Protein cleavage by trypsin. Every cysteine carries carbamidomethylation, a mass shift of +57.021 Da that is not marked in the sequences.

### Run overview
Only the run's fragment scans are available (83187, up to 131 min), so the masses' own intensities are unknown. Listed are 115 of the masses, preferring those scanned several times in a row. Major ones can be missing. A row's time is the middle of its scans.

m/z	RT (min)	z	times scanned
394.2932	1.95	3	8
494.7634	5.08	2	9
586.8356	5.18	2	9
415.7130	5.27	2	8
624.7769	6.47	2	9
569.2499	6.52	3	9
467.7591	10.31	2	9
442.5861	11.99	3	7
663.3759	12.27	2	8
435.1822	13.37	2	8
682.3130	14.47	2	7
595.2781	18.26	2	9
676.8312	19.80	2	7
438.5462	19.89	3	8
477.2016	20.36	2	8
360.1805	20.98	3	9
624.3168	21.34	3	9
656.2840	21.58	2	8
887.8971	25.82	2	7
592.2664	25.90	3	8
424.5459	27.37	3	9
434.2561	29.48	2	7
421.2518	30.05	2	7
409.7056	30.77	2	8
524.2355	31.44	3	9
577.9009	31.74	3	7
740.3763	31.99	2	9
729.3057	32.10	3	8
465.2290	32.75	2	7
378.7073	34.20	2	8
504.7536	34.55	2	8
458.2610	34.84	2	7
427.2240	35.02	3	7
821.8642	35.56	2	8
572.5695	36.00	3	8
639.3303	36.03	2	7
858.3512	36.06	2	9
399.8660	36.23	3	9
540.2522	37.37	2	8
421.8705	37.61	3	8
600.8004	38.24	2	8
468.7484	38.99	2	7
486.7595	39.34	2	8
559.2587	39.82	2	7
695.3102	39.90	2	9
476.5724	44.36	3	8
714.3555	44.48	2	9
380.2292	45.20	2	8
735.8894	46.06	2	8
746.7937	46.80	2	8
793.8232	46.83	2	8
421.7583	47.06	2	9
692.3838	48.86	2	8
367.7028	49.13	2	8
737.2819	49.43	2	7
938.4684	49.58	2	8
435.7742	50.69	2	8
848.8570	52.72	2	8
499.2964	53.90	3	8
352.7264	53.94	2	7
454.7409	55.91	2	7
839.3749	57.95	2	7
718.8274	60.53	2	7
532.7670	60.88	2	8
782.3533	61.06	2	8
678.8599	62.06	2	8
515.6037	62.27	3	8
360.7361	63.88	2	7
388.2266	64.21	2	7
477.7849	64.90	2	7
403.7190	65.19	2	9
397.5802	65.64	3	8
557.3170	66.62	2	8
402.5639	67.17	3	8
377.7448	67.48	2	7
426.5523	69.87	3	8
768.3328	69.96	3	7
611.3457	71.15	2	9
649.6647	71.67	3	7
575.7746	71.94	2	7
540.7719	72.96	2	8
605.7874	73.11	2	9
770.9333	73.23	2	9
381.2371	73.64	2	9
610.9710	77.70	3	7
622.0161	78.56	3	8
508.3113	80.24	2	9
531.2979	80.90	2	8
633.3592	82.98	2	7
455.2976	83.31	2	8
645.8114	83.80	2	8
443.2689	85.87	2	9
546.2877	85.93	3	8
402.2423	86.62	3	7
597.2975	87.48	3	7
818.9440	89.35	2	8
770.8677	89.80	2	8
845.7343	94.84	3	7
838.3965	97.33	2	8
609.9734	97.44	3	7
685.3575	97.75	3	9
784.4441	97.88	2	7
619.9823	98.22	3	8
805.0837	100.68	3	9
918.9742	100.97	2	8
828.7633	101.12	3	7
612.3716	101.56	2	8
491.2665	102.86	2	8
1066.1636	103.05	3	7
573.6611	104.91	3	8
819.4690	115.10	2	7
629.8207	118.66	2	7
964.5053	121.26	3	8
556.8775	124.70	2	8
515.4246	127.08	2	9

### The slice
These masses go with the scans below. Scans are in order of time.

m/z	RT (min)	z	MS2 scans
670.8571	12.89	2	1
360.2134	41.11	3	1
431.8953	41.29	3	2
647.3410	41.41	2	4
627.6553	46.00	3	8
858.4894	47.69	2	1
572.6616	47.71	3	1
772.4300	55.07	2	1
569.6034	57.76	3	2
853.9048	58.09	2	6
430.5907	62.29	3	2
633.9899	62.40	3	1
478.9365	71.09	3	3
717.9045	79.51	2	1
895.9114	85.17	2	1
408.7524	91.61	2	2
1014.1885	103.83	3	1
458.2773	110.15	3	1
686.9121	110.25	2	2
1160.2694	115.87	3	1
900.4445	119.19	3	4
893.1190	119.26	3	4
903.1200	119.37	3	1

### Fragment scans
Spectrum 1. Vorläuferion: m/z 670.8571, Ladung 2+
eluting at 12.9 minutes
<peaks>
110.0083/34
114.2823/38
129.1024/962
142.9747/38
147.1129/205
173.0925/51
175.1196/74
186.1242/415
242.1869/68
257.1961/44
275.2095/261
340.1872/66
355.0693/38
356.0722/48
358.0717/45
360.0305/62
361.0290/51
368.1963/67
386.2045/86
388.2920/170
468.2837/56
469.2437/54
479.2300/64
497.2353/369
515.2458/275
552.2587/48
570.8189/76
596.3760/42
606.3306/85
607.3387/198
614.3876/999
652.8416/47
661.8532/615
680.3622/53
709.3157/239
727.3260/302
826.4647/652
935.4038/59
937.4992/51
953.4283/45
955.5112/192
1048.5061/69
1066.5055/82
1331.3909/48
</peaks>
Peak annotations:
y1 +K	147.11
y2 +K	275.21
y3 +I	388.29
y5 +PE	614.39
y7 +PD	826.46
y8 +E	955.51
y10^2+ +GK	570.82
y11^2+ +A	606.33
b4	386.20
b5 +E	515.25
b7 +PD	727.33
b9 +PE	953.43
b10 +I	1066.51
y1-H2O	129.10
y2-H2O	257.20
y5-H2O	596.38
y8-H2O	937.50
b4-H2O	368.20
b5-H2O	497.24
b7-H2O	709.32
b9-H2O	935.40
a2	173.09
parent-H2O^2+	661.85
int. GK	186.12
int. IK	242.19
int. PEI	340.19
int. PEIK	468.28
int. PDPEIK	680.36
Rank 1: EAGKEPDPEIKK, probability 0.99

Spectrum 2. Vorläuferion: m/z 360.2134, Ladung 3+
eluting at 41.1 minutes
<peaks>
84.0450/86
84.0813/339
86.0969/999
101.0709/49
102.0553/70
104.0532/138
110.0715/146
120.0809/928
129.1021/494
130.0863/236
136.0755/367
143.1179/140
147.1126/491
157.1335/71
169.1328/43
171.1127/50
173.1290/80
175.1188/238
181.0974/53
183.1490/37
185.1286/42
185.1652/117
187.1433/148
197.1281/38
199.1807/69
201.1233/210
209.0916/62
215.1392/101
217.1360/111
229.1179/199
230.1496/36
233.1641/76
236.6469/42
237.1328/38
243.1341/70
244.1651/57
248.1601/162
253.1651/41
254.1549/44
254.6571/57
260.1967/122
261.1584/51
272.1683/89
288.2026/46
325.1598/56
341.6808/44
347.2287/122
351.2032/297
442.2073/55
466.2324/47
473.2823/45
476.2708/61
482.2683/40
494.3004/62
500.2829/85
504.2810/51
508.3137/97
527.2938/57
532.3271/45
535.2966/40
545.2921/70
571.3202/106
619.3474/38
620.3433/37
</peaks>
Peak annotations:
y1 +K	147.11
y2 +T	248.16
y4 +FL	508.31
y4^2+	254.66
b4	500.28
b5 +A	571.32
y1-H2O	129.10
y1-NH3	130.09
y2-H2O	230.15
b2-NH3	253.17
b4-H2O	482.27
immonium E-H2O	84.05
immonium K-NH3	84.08
immonium L/I	86.10
immonium E	102.06
immonium F	120.08
Rank 1: LRETAFLTK, probability 0.70

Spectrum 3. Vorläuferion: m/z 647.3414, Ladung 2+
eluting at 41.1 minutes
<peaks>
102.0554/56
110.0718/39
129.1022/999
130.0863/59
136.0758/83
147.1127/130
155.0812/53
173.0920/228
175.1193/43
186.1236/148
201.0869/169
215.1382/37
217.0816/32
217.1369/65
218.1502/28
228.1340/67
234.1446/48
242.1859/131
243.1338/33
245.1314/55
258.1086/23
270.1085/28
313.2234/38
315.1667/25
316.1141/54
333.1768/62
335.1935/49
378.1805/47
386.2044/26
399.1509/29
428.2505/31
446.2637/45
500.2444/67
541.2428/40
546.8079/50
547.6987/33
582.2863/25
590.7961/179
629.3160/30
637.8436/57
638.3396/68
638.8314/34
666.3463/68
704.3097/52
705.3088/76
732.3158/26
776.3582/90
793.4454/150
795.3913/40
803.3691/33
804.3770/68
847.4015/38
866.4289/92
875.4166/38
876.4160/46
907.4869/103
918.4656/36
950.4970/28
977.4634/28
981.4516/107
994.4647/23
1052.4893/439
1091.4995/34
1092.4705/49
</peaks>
Peak annotations:
y1 +K	147.11
y3 +GE	333.18
y4 +L	446.26
y6 +GY	666.35
y7 +E	795.39
y8 +A	866.43
y9 +D	981.45
y10 +A	1052.49
y11^2+ +K	590.80
b2 +LK	242.19
b3 +A	313.22
b4 +D	428.25
y1-H2O	129.10
y1-NH3	130.09
y3-H2O	315.17
y11-NH3^2+	582.29
int. DAE	316.11
immonium E	102.06
immonium Y	136.08
Rank 1: LKADAEGYLGEK, probability 0.99
Likely interfering peptide: AEGKNPFTLTSK [z=2] - b2 201.09, y2 234.14, b3 258.11, y3 335.19, b4 386.20, b5 500.24, y7 793.45, y8 907.49

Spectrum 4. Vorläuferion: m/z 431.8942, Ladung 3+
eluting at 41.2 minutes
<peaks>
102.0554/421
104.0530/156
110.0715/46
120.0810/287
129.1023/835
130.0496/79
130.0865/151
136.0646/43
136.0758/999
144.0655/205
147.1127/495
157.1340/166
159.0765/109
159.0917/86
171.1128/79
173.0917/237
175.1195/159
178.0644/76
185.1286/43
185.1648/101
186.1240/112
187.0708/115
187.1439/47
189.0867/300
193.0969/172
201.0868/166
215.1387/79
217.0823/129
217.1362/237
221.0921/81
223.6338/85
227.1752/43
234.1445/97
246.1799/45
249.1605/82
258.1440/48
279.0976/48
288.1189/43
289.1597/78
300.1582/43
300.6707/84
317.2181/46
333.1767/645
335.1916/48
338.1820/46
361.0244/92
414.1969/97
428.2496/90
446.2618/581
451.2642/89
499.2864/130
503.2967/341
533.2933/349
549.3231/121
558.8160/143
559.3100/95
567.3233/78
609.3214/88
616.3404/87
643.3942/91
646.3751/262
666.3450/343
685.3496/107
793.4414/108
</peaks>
Same neutral mass as scan 3, at another charge and at about the same time. Recurring here: that scan's b4, y1, y3, y4 and y6.
Peak annotations:
y1 +K	147.11
y3 +GE	333.18
y4 +L	446.26
y4^2+	223.63
y5 +Y	609.32
y6 +G	666.35
b4	428.25
b5 +A	499.29
b7 +EG	685.35
y1-H2O	129.10
y1-NH3	130.09
y2-H2O	258.14
immonium E	102.06
immonium Y	136.08
Rank 1: LKADAEGYLGEK, probability 0.99

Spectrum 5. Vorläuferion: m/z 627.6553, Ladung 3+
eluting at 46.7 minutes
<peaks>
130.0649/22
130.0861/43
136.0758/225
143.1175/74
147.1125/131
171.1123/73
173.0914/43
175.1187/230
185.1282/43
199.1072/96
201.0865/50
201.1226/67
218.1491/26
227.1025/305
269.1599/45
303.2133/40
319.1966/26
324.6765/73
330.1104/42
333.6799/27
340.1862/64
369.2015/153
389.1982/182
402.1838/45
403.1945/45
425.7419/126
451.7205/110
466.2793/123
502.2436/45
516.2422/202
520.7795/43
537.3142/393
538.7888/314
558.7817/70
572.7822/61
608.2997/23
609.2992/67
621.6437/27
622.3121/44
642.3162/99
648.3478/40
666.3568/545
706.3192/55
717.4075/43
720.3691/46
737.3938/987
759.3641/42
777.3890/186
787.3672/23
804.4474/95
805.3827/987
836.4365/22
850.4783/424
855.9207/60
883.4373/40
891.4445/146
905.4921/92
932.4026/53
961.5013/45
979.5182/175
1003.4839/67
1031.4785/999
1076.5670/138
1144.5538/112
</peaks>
Peak annotations: none
Rank 1: no confident match

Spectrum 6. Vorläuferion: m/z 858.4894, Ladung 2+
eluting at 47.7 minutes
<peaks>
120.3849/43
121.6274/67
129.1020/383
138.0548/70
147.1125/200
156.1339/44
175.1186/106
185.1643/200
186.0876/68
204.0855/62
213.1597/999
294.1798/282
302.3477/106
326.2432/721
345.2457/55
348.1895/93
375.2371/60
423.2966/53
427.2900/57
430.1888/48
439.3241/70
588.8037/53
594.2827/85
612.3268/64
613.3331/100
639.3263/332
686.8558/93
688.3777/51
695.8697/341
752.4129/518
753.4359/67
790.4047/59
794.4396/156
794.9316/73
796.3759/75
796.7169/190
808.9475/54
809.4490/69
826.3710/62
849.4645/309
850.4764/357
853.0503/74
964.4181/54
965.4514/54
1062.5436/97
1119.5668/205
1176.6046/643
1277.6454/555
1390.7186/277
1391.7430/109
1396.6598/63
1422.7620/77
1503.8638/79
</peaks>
Peak annotations:
y1 +K	147.11
y2 +F	294.18
y5 +GNE	594.28
y7 +KK	850.48
y9 +PD	1062.54
y10 +G	1119.57
y11 +G	1176.60
y11^2+	588.80
y12 +T	1277.65
y12^2+	639.33
y13 +L	1390.72
y13^2+	695.87
y14^2+ +I	752.41
y15^2+ +L	808.95
b2 +VL	213.16
b3 +I	326.24
b4 +L	439.32
y1-H2O	129.10
y13-H2O^2+	686.86
a2	185.16
y15^2+ isotope	809.45
Rank 1: VLILTGGPDKKGNEFK, probability 0.99

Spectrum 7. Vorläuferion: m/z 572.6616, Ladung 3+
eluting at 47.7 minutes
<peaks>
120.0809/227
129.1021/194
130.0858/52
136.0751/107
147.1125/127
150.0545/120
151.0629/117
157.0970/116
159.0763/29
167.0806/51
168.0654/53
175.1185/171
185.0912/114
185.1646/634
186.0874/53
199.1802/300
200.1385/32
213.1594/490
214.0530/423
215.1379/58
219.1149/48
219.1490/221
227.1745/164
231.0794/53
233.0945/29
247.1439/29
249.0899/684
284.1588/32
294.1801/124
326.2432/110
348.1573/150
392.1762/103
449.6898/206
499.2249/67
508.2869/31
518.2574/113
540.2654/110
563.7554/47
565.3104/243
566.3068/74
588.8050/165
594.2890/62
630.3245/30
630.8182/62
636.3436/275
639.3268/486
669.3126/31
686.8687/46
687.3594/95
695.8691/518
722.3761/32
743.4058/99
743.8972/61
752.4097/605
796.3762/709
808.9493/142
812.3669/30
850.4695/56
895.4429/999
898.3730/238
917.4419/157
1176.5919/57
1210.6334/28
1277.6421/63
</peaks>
The same neutral mass as scan 6, in a different charge state and at about the same time. Recurring here: that scan's y7, y11, y11^2+, y12, y12^2+, y13^2+, y14^2+ and y15^2+.
Peak annotations:
y1 +K	147.11
y2 +F	294.18
y5 +GNE	594.29
y6 +K	722.38
y7 +K	850.47
y11	1176.59
y11^2+	588.81
y12 +T	1277.64
y12^2+	639.33
y13^2+ +L	695.87
y14^2+ +I	752.41
y15^2+ +L	808.95
b2 +VL	213.16
b3 +I	326.24
y1-H2O	129.10
y1-NH3	130.09
y12-H2O^2+	630.32
y12-NH3^2+	630.82
y13-H2O^2+	686.87
y13-NH3^2+	687.36
y14-H2O^2+	743.41
y14-NH3^2+	743.90
a2	185.16
immonium F	120.08
Rank 1: VLILTGGPDKKGNEFK, probability 0.99
Likely interfering peptide: TM(+15.99)VCAGGYIR [z=2] - y1 175.12, b2 249.09, b3 348.16, y4 508.29, y5 565.31, y6 636.34, y7 796.38, y8 895.44

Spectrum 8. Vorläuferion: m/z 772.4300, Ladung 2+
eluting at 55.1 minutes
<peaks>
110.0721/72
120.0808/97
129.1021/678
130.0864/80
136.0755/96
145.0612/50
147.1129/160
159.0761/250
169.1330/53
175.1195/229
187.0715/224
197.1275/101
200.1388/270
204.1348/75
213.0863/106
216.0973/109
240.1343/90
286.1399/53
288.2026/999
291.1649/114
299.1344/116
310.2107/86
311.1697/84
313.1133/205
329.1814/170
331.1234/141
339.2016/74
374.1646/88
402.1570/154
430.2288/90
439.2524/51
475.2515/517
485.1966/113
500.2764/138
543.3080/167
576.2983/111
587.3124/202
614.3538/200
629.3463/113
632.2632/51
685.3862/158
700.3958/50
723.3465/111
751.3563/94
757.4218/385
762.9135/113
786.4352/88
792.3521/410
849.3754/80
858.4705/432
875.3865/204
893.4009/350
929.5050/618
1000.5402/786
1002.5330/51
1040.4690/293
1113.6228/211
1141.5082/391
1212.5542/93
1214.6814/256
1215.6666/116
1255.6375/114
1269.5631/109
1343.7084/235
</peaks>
Peak annotations:
y1 +R	175.12
y2 +I	288.20
y4 +PD	500.28
y5 +S	587.31
y6 +I	700.40
y7 +G	757.42
y8 +T	858.47
y9 +A	929.51
y10 +A	1000.54
y11 +L	1113.62
y12 +T	1214.68
y13 +E	1343.71
b2 +AK	200.14
b3 +E	329.18
b4 +T	430.23
b5 +L	543.31
b6 +A	614.35
b7 +A	685.39
b8 +T	786.44
b13	1255.64
b3-H2O	311.17
parent-H2O^2+	762.91
int. TG	159.08
int. PD	213.09
Rank 1: AKETLAATGISPDIR at M+1, probability 0.99

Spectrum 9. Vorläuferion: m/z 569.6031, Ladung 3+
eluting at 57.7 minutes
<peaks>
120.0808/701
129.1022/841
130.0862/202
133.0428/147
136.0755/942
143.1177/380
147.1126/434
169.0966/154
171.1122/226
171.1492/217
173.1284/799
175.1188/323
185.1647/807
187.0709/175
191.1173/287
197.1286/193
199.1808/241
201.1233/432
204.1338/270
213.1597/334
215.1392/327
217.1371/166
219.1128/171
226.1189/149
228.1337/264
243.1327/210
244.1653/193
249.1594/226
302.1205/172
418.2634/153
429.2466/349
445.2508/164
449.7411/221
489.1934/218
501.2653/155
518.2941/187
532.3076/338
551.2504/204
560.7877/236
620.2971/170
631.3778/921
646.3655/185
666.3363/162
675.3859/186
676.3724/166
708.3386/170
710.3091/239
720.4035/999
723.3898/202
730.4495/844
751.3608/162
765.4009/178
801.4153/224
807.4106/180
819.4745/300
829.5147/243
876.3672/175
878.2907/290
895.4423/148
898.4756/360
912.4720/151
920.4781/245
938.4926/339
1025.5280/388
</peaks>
Peak annotations:
y1 +K	147.11
y2 +G	204.13
y4 +TL	418.26
y5 +N	532.31
y6 +V	631.38
y7 +V	730.45
y8 +V	829.51
b5	489.19
b8 +NCD	878.29
y1-H2O	129.10
y1-NH3	130.09
y4-NH3^2+	201.12
immonium C(cam)	133.04
Rank 1: QSSGENCDVVVNTLGK, probability 0.99

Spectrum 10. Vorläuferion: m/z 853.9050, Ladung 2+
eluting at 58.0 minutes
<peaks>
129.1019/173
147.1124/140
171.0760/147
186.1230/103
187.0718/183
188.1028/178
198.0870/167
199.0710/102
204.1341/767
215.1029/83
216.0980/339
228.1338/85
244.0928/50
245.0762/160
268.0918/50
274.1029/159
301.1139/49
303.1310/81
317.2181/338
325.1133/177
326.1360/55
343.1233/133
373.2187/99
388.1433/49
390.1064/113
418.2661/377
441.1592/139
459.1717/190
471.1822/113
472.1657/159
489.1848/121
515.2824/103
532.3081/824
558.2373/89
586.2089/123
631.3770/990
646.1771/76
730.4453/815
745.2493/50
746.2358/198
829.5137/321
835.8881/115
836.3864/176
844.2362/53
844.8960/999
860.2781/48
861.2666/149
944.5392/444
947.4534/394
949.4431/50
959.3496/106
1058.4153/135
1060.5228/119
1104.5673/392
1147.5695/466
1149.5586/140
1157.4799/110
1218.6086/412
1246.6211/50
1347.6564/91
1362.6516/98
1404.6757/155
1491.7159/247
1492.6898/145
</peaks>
The same neutral mass as scan 9, at another charge and at about the same time. Shared peaks include scan 9's y1, y2, y4, y5, y6, y7 and y8.
Peak annotations:
y1 +K	147.11
y2 +G	204.13
y3 +L	317.22
y4 +T	418.27
y5 +N	532.31
y6 +V	631.38
y7 +V	730.45
y8 +V	829.51
y9 +D	944.54
y10 +C	1104.57
y11 +N	1218.61
y12 +E	1347.66
y13 +G	1404.68
y14 +S	1491.72
b2 +QS	216.10
b3 +S	303.13
y1-H2O	129.10
y2-H2O	186.12
y5-NH3	515.28
b2-H2O	198.09
b2-NH3	199.07
b4-NH3	343.12
b5-H2O	471.18
b5-NH3	472.17
b6-NH3	586.21
b7-H2O	745.25
b7-NH3	746.24
b8-H2O	860.28
b8-NH3	861.27
b9-H2O	959.35
b10-H2O	1058.42
b11-H2O	1157.48
a2	188.10
parent-H2O^2+	844.90
int. GE	187.07
int. DV	215.10
int. EN	244.09
int. SGE	274.10
int. GEN	301.11
int. SGEN	388.14
int. NCD	390.11
Rank 1: QSSGENCDVVVNTLGK, probability 0.99

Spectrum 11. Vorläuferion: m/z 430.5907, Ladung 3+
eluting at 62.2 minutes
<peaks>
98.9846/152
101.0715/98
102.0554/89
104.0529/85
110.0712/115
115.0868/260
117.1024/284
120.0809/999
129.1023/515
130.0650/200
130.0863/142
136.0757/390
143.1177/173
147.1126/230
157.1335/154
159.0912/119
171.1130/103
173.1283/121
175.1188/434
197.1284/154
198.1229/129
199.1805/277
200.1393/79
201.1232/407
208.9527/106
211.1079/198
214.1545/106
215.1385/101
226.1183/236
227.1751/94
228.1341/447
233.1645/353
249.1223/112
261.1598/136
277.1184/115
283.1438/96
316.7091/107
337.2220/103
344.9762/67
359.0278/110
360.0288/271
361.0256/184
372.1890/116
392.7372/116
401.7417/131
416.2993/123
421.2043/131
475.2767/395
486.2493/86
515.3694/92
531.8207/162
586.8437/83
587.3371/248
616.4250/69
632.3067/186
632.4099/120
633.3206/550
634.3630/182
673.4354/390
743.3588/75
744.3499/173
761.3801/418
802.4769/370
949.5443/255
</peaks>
Peak annotations:
y1 +R	175.12
y3 +LK	416.30
y4 +V	515.37
y6 +GT	673.44
y6^2+	337.22
y7 +E	802.48
y7^2+	401.74
y8 +F	949.54
y8^2+	475.28
y9^2+ +I	531.82
b2 +VQ	228.13
y7-H2O^2+	392.74
y10-H2O^2+	586.84
y10-NH3^2+	587.34
b2-NH3	211.11
a2	200.14
immonium Q	101.07
immonium E	102.06
immonium F	120.08
Rank 1: VQIFEGTVLKR, probability 0.99

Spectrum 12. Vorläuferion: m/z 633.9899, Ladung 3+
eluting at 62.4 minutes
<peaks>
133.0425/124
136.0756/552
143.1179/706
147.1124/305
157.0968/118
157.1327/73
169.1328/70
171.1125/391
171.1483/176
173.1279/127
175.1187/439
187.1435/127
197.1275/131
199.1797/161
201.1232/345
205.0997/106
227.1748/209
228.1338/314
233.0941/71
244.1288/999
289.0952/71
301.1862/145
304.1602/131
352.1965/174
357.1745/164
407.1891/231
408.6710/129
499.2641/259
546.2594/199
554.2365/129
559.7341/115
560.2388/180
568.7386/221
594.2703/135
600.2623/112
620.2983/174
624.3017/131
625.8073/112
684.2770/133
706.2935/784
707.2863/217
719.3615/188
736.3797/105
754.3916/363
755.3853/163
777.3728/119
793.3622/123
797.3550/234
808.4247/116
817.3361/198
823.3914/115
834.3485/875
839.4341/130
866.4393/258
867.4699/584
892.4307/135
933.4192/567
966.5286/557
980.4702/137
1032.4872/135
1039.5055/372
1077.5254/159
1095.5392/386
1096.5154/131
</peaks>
Peak annotations:
y1 +R	175.12
y2 +E	304.16
y4 +QN	546.26
y5 +C	706.29
y6 +Q	834.35
y7 +V	933.42
y8 +V	1032.49
b3 +ITH	352.20
b4 +F	499.26
b7 +PTG	754.39
b8 +I	867.47
b9 +V	966.53
y6-H2O^2+	408.67
b2-H2O	197.13
b7-H2O	736.38
a2	187.14
immonium C(cam)	133.04
Rank 1: ITHFPTGIVVQCQNER at M+1, probability 0.99

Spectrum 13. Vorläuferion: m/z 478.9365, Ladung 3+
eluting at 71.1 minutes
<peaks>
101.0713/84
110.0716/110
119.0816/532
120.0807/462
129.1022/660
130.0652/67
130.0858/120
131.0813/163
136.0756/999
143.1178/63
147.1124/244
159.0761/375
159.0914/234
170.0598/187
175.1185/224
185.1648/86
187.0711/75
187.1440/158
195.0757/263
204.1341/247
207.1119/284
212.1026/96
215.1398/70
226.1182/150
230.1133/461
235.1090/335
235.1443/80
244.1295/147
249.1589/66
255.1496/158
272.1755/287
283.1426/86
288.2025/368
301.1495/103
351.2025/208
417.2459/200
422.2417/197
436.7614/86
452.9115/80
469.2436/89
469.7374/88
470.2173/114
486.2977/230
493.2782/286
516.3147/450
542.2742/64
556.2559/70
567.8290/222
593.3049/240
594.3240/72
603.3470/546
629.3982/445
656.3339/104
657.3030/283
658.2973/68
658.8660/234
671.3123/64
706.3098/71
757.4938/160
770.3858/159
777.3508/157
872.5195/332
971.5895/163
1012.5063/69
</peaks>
Peak annotations:
y1 +R	175.12
y2 +L	288.20
y3 +E	417.25
y4 +V	516.31
y5 +L	629.40
y6 +K	757.49
y7 +D	872.52
y7^2+	436.76
y10^2+ +GYI	603.35
b2 +TQ	230.11
y11-NH3^2+	658.87
b2-H2O	212.10
immonium Q	101.07
immonium Y	136.08
Rank 1: TQGYIDKLVELR, probability 0.99
Likely interfering peptide: DAPHLDGAYAAFGK [z=3] - y1 147.11, b2 187.07, y2 204.13, y3 351.20, y4 422.24, y5 493.28, b7 706.31, b8 777.35, y10 1012.51

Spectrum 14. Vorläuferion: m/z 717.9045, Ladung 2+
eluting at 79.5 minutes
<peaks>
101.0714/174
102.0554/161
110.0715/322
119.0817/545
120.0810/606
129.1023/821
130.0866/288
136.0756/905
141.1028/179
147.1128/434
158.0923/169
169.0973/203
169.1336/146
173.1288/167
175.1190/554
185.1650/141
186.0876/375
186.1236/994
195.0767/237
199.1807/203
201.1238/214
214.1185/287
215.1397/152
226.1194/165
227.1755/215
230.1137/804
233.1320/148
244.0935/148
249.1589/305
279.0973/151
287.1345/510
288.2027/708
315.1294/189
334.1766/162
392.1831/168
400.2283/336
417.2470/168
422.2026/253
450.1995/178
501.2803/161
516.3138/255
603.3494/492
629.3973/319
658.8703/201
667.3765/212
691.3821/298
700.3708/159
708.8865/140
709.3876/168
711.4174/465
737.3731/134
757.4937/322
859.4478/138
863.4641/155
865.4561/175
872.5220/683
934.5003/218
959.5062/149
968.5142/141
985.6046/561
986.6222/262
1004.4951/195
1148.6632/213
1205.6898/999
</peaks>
The same neutral mass as scan 13, in a different charge state, but 8 min later. Recurring here: scan 13's y1, y2, y3, y4, y5, y6, y7 and y10^2+.
Peak annotations:
y1 +R	175.12
y2 +L	288.20
y3 +E	417.25
y4 +V	516.31
y5 +L	629.40
y6 +K	757.49
y7 +D	872.52
y8 +I	985.60
y9 +Y	1148.66
y10 +G	1205.69
y10^2+	603.35
y11^2+ +Q	667.38
b2 +TQ	230.11
b3 +G	287.13
b4 +Y	450.20
y1-NH3	158.09
y11-NH3^2+	658.87
a4	422.20
parent-NH3^2+	709.39
int. QG	186.09
int. GYI	334.18
int. YID	392.18
immonium Q	101.07
immonium E	102.06
immonium Y	136.08
Rank 1: TQGYIDKLVELR, probability 0.99

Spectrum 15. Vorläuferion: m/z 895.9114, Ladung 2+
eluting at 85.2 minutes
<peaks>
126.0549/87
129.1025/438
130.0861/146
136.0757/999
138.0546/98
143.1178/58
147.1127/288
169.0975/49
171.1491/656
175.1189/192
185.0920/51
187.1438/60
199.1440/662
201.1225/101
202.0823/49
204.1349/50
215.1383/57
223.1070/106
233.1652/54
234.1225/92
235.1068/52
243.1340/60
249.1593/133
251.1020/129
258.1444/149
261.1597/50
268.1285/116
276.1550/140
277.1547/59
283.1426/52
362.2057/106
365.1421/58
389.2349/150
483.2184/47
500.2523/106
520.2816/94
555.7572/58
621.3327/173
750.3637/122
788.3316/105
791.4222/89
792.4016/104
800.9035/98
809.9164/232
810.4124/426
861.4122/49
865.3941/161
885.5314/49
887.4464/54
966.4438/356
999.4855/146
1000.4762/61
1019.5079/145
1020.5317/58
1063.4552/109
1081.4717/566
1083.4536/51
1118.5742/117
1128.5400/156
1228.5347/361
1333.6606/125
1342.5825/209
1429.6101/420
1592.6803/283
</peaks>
Peak annotations:
y1 +K	147.11
y2 +E	276.16
y3 +L	389.23
y4 +M	520.28
y5 +T	621.33
y6 +E	750.36
y7 +D	865.39
y8 +T	966.44
y9 +D	1081.47
y10 +F	1228.53
y11 +N	1342.58
y12 +S	1429.61
y13 +Y	1592.68
b2 +VV	199.14
b3 +Y	362.21
y1-H2O	129.10
y1-NH3	130.09
y2-H2O	258.14
y9-H2O	1063.46
y13-NH3^2+	788.33
a2	171.15
int. SN	202.08
int. LE-CO	215.14
int. YS-CO	223.11
int. LE	243.13
int. YS	251.10
int. YSN	365.14
immonium Y	136.08
Rank 1: VVYSNFDTDETMLEK, probability 0.99

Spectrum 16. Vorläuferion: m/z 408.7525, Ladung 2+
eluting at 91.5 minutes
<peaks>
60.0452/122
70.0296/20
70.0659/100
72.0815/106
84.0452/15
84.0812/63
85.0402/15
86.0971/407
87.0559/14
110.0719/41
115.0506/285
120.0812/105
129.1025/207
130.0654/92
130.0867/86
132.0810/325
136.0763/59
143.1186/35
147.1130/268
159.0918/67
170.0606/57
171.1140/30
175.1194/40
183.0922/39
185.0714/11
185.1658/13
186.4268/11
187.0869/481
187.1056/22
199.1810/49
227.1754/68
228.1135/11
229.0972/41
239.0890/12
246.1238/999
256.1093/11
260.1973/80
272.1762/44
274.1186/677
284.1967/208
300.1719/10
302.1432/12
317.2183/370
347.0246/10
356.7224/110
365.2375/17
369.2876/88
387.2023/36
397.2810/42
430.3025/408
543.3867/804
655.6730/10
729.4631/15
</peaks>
Peak annotations:
y1 +K	147.11
y2 +L	260.20
y3 +G	317.22
y4 +L	430.30
y5 +I	543.39
y6 +W	729.46
y6^2+	365.24
b2 +SW	274.12
b3 +I	387.20
y1-H2O	129.10
y1-NH3	130.09
y6-NH3^2+	356.72
b2-H2O	256.11
a1	60.05
a2	246.12
int. LG-CO	143.12
int. LG	171.11
int. IL-CO	199.18
int. IL	227.18
int. WI-CO	272.18
int. ILG	284.20
int. WI	300.17
int. ILGL	397.28
immonium K-NH3	84.08
immonium L/I	86.10
immonium W	159.09
Rank 1: SWILGLK, probability 0.99

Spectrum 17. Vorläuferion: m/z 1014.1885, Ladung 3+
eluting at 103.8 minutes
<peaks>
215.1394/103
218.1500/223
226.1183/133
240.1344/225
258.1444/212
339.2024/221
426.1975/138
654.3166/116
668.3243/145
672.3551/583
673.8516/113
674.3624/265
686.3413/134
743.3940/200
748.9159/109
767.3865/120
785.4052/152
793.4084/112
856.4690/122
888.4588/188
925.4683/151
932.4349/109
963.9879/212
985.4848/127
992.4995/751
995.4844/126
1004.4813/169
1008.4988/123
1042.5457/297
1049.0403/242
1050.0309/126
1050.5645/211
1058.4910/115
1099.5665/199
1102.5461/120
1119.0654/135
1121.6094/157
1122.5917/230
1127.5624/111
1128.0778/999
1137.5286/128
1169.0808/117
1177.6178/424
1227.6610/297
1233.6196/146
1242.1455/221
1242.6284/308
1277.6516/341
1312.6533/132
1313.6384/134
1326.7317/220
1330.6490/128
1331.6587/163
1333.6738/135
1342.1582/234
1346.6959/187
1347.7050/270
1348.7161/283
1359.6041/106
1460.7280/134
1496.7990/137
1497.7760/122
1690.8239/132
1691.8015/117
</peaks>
Peak annotations:
y2 +AK	218.15
y6	672.36
y7 +A	743.39
y8 +L	856.47
y10 +GE	1042.55
y12 +GK	1227.66
y13 +V	1326.73
y15^2+ +GI	748.92
y19^2+	963.99
y20^2+ +G	992.50
y21^2+ +I	1049.04
y22^2+ +T	1099.57
y23^2+ +G	1128.08
y24^2+ +V	1177.62
y25^2+ +E	1242.15
y26^2+ +A	1277.65
y27^2+ +E	1342.16
b3 +GIS	258.14
b7	686.34
b8 +V	785.41
y23-H2O^2+	1119.07
y25-NH3^2+	1233.62
y27-NH3^2+	1333.67
b3-H2O	240.13
b4-H2O	339.20
b7-H2O	668.32
b8-H2O	767.39
b10-H2O	925.47
int. TI	215.14
Rank 1: GISVEAEVGTIGGEEDGIVGKGELAPIEDAK at M+1, probability 0.99

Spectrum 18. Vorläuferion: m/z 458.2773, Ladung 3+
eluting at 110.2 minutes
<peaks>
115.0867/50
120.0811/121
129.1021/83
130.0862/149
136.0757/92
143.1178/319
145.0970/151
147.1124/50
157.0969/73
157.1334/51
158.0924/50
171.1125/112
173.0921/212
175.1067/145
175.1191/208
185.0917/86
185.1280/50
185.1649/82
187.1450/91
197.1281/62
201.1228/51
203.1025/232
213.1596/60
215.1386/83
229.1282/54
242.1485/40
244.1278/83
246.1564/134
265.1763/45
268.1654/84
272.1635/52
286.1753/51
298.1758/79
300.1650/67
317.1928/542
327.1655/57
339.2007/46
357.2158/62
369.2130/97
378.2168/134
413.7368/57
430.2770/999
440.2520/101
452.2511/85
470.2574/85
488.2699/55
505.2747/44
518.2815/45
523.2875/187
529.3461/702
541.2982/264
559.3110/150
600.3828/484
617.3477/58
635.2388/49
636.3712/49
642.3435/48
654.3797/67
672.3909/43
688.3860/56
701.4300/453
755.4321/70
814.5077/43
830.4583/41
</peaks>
Peak annotations:
y1 +R	175.12
y2 +A	246.16
y3 +A	317.19
y4 +L	430.28
y5 +V	529.35
y5^2+	265.18
y6 +A	600.38
y7 +T	701.43
y8 +I	814.51
b2 +TT	203.10
b5 +LTA	488.27
b6 +A	559.31
b7 +I	672.39
y1-NH3	158.09
y2-NH3	229.13
y3-NH3	300.17
b2-H2O	185.09
b3-H2O	298.18
b5-H2O	470.26
b6-H2O	541.30
b7-H2O	654.38
b8-H2O	755.43
a2	175.11
int. TA-CO	145.10
int. AI-CO	157.13
int. TA	173.09
int. AI	185.13
int. VL-CO	185.16
int. TL-CO	187.15
int. TL-H2O	197.13
int. VL	213.16
int. TL	215.14
int. TAA	244.13
int. LTA-H2O	268.17
int. LTA	286.18
int. LTAA	357.22
Rank 1: TTLTAAITAVLAAR, probability 0.99
Likely interfering peptide: GIEAAVAAAVEELK [z=3] - y1 147.11, b2 171.11, y4 518.28, y5 617.35, y6 688.39, y8 830.46

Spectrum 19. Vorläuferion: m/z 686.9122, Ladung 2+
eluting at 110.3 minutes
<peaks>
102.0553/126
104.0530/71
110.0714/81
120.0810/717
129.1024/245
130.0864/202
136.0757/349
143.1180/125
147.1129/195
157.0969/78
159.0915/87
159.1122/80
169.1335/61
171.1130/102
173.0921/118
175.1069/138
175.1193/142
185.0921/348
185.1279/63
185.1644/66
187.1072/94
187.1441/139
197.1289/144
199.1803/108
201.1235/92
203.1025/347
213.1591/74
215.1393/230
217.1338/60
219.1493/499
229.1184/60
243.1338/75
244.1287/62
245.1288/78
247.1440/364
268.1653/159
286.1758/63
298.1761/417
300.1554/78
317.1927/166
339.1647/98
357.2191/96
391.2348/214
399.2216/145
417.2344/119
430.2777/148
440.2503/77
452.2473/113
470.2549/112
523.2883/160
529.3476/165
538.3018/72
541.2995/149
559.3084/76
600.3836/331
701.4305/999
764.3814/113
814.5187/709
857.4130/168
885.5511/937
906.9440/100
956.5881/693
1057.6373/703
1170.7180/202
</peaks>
Same neutral mass as scan 18, at another charge and at about the same time. Recurring here: that scan's b6, y1, y3, y4, y5, y6, y7 and y8.
Peak annotations:
y1 +R	175.12
y3 +AA	317.19
y4 +L	430.28
y5 +V	529.35
y6 +A	600.38
y7 +T	701.43
y8 +I	814.52
y9 +A	885.55
y10 +A	956.59
y11 +T	1057.64
y12 +L	1170.72
b2 +TT	203.10
b4 +LT	417.23
b6 +AA	559.31
b2-H2O	185.09
b3-H2O	298.18
b4-H2O	399.22
b6-H2O	541.30
a2	175.11
int. AV-CO	143.12
int. AV	171.11
int. TA	173.09
int. AI	185.13
int. VL-CO	185.16
int. TL-CO	187.14
int. TL-H2O	197.13
int. VL	213.16
int. TL	215.14
int. TAA	244.13
int. LTA-H2O	268.17
int. LTA	286.18
Rank 1: TTLTAAITAVLAAR, probability 0.99

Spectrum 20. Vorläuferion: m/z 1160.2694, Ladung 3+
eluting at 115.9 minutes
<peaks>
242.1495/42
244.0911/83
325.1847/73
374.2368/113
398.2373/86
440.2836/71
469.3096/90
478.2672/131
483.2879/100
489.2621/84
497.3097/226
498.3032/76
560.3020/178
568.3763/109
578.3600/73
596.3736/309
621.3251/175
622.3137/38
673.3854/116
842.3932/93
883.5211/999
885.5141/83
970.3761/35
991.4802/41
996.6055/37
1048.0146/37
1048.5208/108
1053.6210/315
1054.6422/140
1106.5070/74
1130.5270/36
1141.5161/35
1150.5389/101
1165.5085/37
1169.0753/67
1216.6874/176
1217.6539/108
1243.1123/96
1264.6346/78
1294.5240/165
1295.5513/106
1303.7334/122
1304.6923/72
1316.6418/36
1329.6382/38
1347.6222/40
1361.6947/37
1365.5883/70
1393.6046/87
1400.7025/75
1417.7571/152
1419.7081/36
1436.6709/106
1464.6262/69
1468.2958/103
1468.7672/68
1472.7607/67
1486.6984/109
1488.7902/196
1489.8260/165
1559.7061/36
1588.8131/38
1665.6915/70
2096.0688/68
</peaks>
Peak annotations:
y4	374.24
y5 +D	489.26
y6 +A	560.30
y7 +I	673.39
y9 +PI	883.52
y10 +I	996.61
y11 +G	1053.62
y12 +Y	1216.69
y13 +S	1303.73
y14 +N	1417.76
y15 +A	1488.79
b5	440.28
b6 +G	497.31
b7 +V	596.37
b7-H2O	578.36
a6	469.31
a7	568.38
int. AGI	242.15
int. ADG	244.09
int. VPQ	325.18
Rank 1: VVAGIGVPQVTAVMDCYEVANSYGIPIIADGGIK at M+2, probability 0.90

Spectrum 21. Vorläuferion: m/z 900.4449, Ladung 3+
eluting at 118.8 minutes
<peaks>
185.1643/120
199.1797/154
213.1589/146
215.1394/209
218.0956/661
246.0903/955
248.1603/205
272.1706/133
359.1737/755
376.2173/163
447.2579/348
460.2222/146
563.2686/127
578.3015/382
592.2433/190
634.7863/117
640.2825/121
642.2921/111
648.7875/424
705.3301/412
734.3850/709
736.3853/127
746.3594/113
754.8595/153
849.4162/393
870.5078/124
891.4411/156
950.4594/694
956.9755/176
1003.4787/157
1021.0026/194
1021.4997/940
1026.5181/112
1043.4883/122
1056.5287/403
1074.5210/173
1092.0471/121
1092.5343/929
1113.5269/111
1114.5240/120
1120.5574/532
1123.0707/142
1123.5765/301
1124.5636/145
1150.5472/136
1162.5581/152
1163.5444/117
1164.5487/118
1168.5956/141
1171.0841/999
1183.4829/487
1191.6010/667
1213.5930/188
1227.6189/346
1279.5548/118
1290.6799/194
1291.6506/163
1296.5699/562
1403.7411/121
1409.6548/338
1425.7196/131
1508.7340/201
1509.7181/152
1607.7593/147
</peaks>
Peak annotations:
y2 +TK	248.16
y3 +Q	376.22
y4 +A	447.26
y5 +M	578.30
y7 +GV	734.39
y8 +D	849.42
y9 +T	950.46
y10 +A	1021.50
y11 +A	1092.53
y12 +V	1191.60
y13 +V	1290.68
y14 +L	1403.74
y18^2+	891.44
y19^2+ +M	956.98
y20^2+ +Q	1021.00
y21^2+ +A	1056.53
y22^2+ +A	1092.05
y23^2+ +G	1120.56
y24^2+ +T	1171.08
y25^2+ +I	1227.62
b2 +NM	246.09
b3 +I	359.17
b4 +T	460.22
b12	1183.48
b13 +I	1296.57
b14 +L	1409.65
b15 +V	1508.73
y10-H2O	1003.48
y11-H2O	1074.52
y24-NH3^2+	1162.56
b7-NH3	642.29
b13-NH3	1279.55
a2	218.10
int. LV-CO	185.16
int. LV	213.16
int. IT	215.14
Rank 1: NMITGAAQMDGAILVVAATDGVMAQTK + a sodium ion in place of a proton (+21.982 Da) (site open), probability 0.90

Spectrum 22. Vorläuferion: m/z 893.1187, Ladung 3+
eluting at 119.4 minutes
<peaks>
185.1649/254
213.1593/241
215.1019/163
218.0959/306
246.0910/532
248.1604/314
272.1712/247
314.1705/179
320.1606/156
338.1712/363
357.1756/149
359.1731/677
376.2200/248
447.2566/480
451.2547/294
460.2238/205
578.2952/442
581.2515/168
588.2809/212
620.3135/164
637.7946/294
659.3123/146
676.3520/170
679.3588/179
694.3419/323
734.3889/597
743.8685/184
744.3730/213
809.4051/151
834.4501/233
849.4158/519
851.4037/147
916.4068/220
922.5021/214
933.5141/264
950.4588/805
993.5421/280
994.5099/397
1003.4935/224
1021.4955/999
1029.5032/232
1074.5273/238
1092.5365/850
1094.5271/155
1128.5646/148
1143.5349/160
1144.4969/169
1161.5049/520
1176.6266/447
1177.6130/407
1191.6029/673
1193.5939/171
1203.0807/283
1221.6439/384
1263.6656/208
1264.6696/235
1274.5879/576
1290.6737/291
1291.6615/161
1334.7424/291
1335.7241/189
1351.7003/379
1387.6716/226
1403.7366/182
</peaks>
Against scan 21, the neutral mass is about 21.98 Da lighter. Recurring here: scan 21's y5, y7, y8, y9, y10, y11, y12 and y13. Shifted by that mass: that scan's b12 to 1161.50, b13 to 1274.59, b14 to 1387.67.
Peak annotations:
y2 +TK	248.16
y3 +Q	376.22
y4 +A	447.26
y5 +M	578.30
y7 +GV	734.39
y8 +D	849.42
y9 +T	950.46
y10 +A	1021.50
y11 +A	1092.54
y12 +V	1191.60
y13 +V	1290.67
b2 +NM	246.09
b3 +I	359.17
b4 +T	460.22
b6 +GA	588.28
b7 +A	659.31
b12	1161.50
b13 +I	1274.59
b14 +L	1387.67
y10-H2O	1003.49
y11-H2O	1074.53
a2	218.10
int. LV-CO	185.16
int. LV	213.16
int. DGAI	357.18
Rank 1: NMITGAAQMDGAILVVAATDGVMAQTK, probability 0.99

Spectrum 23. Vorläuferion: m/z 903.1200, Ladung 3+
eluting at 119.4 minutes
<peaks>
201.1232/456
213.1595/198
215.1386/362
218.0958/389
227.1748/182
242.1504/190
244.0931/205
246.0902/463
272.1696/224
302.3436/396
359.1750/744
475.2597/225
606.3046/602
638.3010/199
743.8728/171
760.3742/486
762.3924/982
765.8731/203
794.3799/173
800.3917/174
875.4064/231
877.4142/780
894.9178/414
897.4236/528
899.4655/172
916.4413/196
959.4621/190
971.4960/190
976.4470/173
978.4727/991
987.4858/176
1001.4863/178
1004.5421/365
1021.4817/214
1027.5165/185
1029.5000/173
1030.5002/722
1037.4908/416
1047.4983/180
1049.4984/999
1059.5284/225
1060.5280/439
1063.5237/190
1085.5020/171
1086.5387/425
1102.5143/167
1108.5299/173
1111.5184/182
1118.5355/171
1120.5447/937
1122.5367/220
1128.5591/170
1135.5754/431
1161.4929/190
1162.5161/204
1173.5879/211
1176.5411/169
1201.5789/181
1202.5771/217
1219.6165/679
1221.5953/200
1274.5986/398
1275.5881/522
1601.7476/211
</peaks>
Peak annotations: none
Rank 1: no peptide assigned

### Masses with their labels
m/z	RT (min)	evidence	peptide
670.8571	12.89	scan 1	EAGKEPDPEIKK
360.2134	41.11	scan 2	LRETAFLTK (uncertain)
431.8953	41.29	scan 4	LKADAEGYLGEK
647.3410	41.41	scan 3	LKADAEGYLGEK
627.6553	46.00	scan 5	unknown
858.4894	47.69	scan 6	VLILTGGPDKKGNEFK
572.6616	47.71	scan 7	VLILTGGPDKKGNEFK
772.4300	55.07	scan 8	AKETLAATGISPDIR at M+1
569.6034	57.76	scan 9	QSSGENCDVVVNTLGK
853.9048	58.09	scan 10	QSSGENCDVVVNTLGK
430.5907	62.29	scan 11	VQIFEGTVLKR
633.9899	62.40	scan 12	ITHFPTGIVVQCQNER at M+1
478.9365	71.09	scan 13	TQGYIDKLVELR
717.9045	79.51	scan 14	TQGYIDKLVELR
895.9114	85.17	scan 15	VVYSNFDTDETMLEK
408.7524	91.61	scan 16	SWILGLK
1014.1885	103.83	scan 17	GISVEAEVGTIGGEEDGIVGKGELAPIEDAK at M+1
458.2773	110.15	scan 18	TTLTAAITAVLAAR
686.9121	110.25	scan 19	TTLTAAITAVLAAR
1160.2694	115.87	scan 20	VVAGIGVPQVTAVMDCYEVANSYGIPIIADGGIK at M+2
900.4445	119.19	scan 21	NMITGAAQMDGAILVVAATDGVMAQTK, carrying a sodium ion in place of a proton (+21.982 Da) at an undetermined site
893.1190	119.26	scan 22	NMITGAAQMDGAILVVAATDGVMAQTK
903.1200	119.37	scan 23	unknown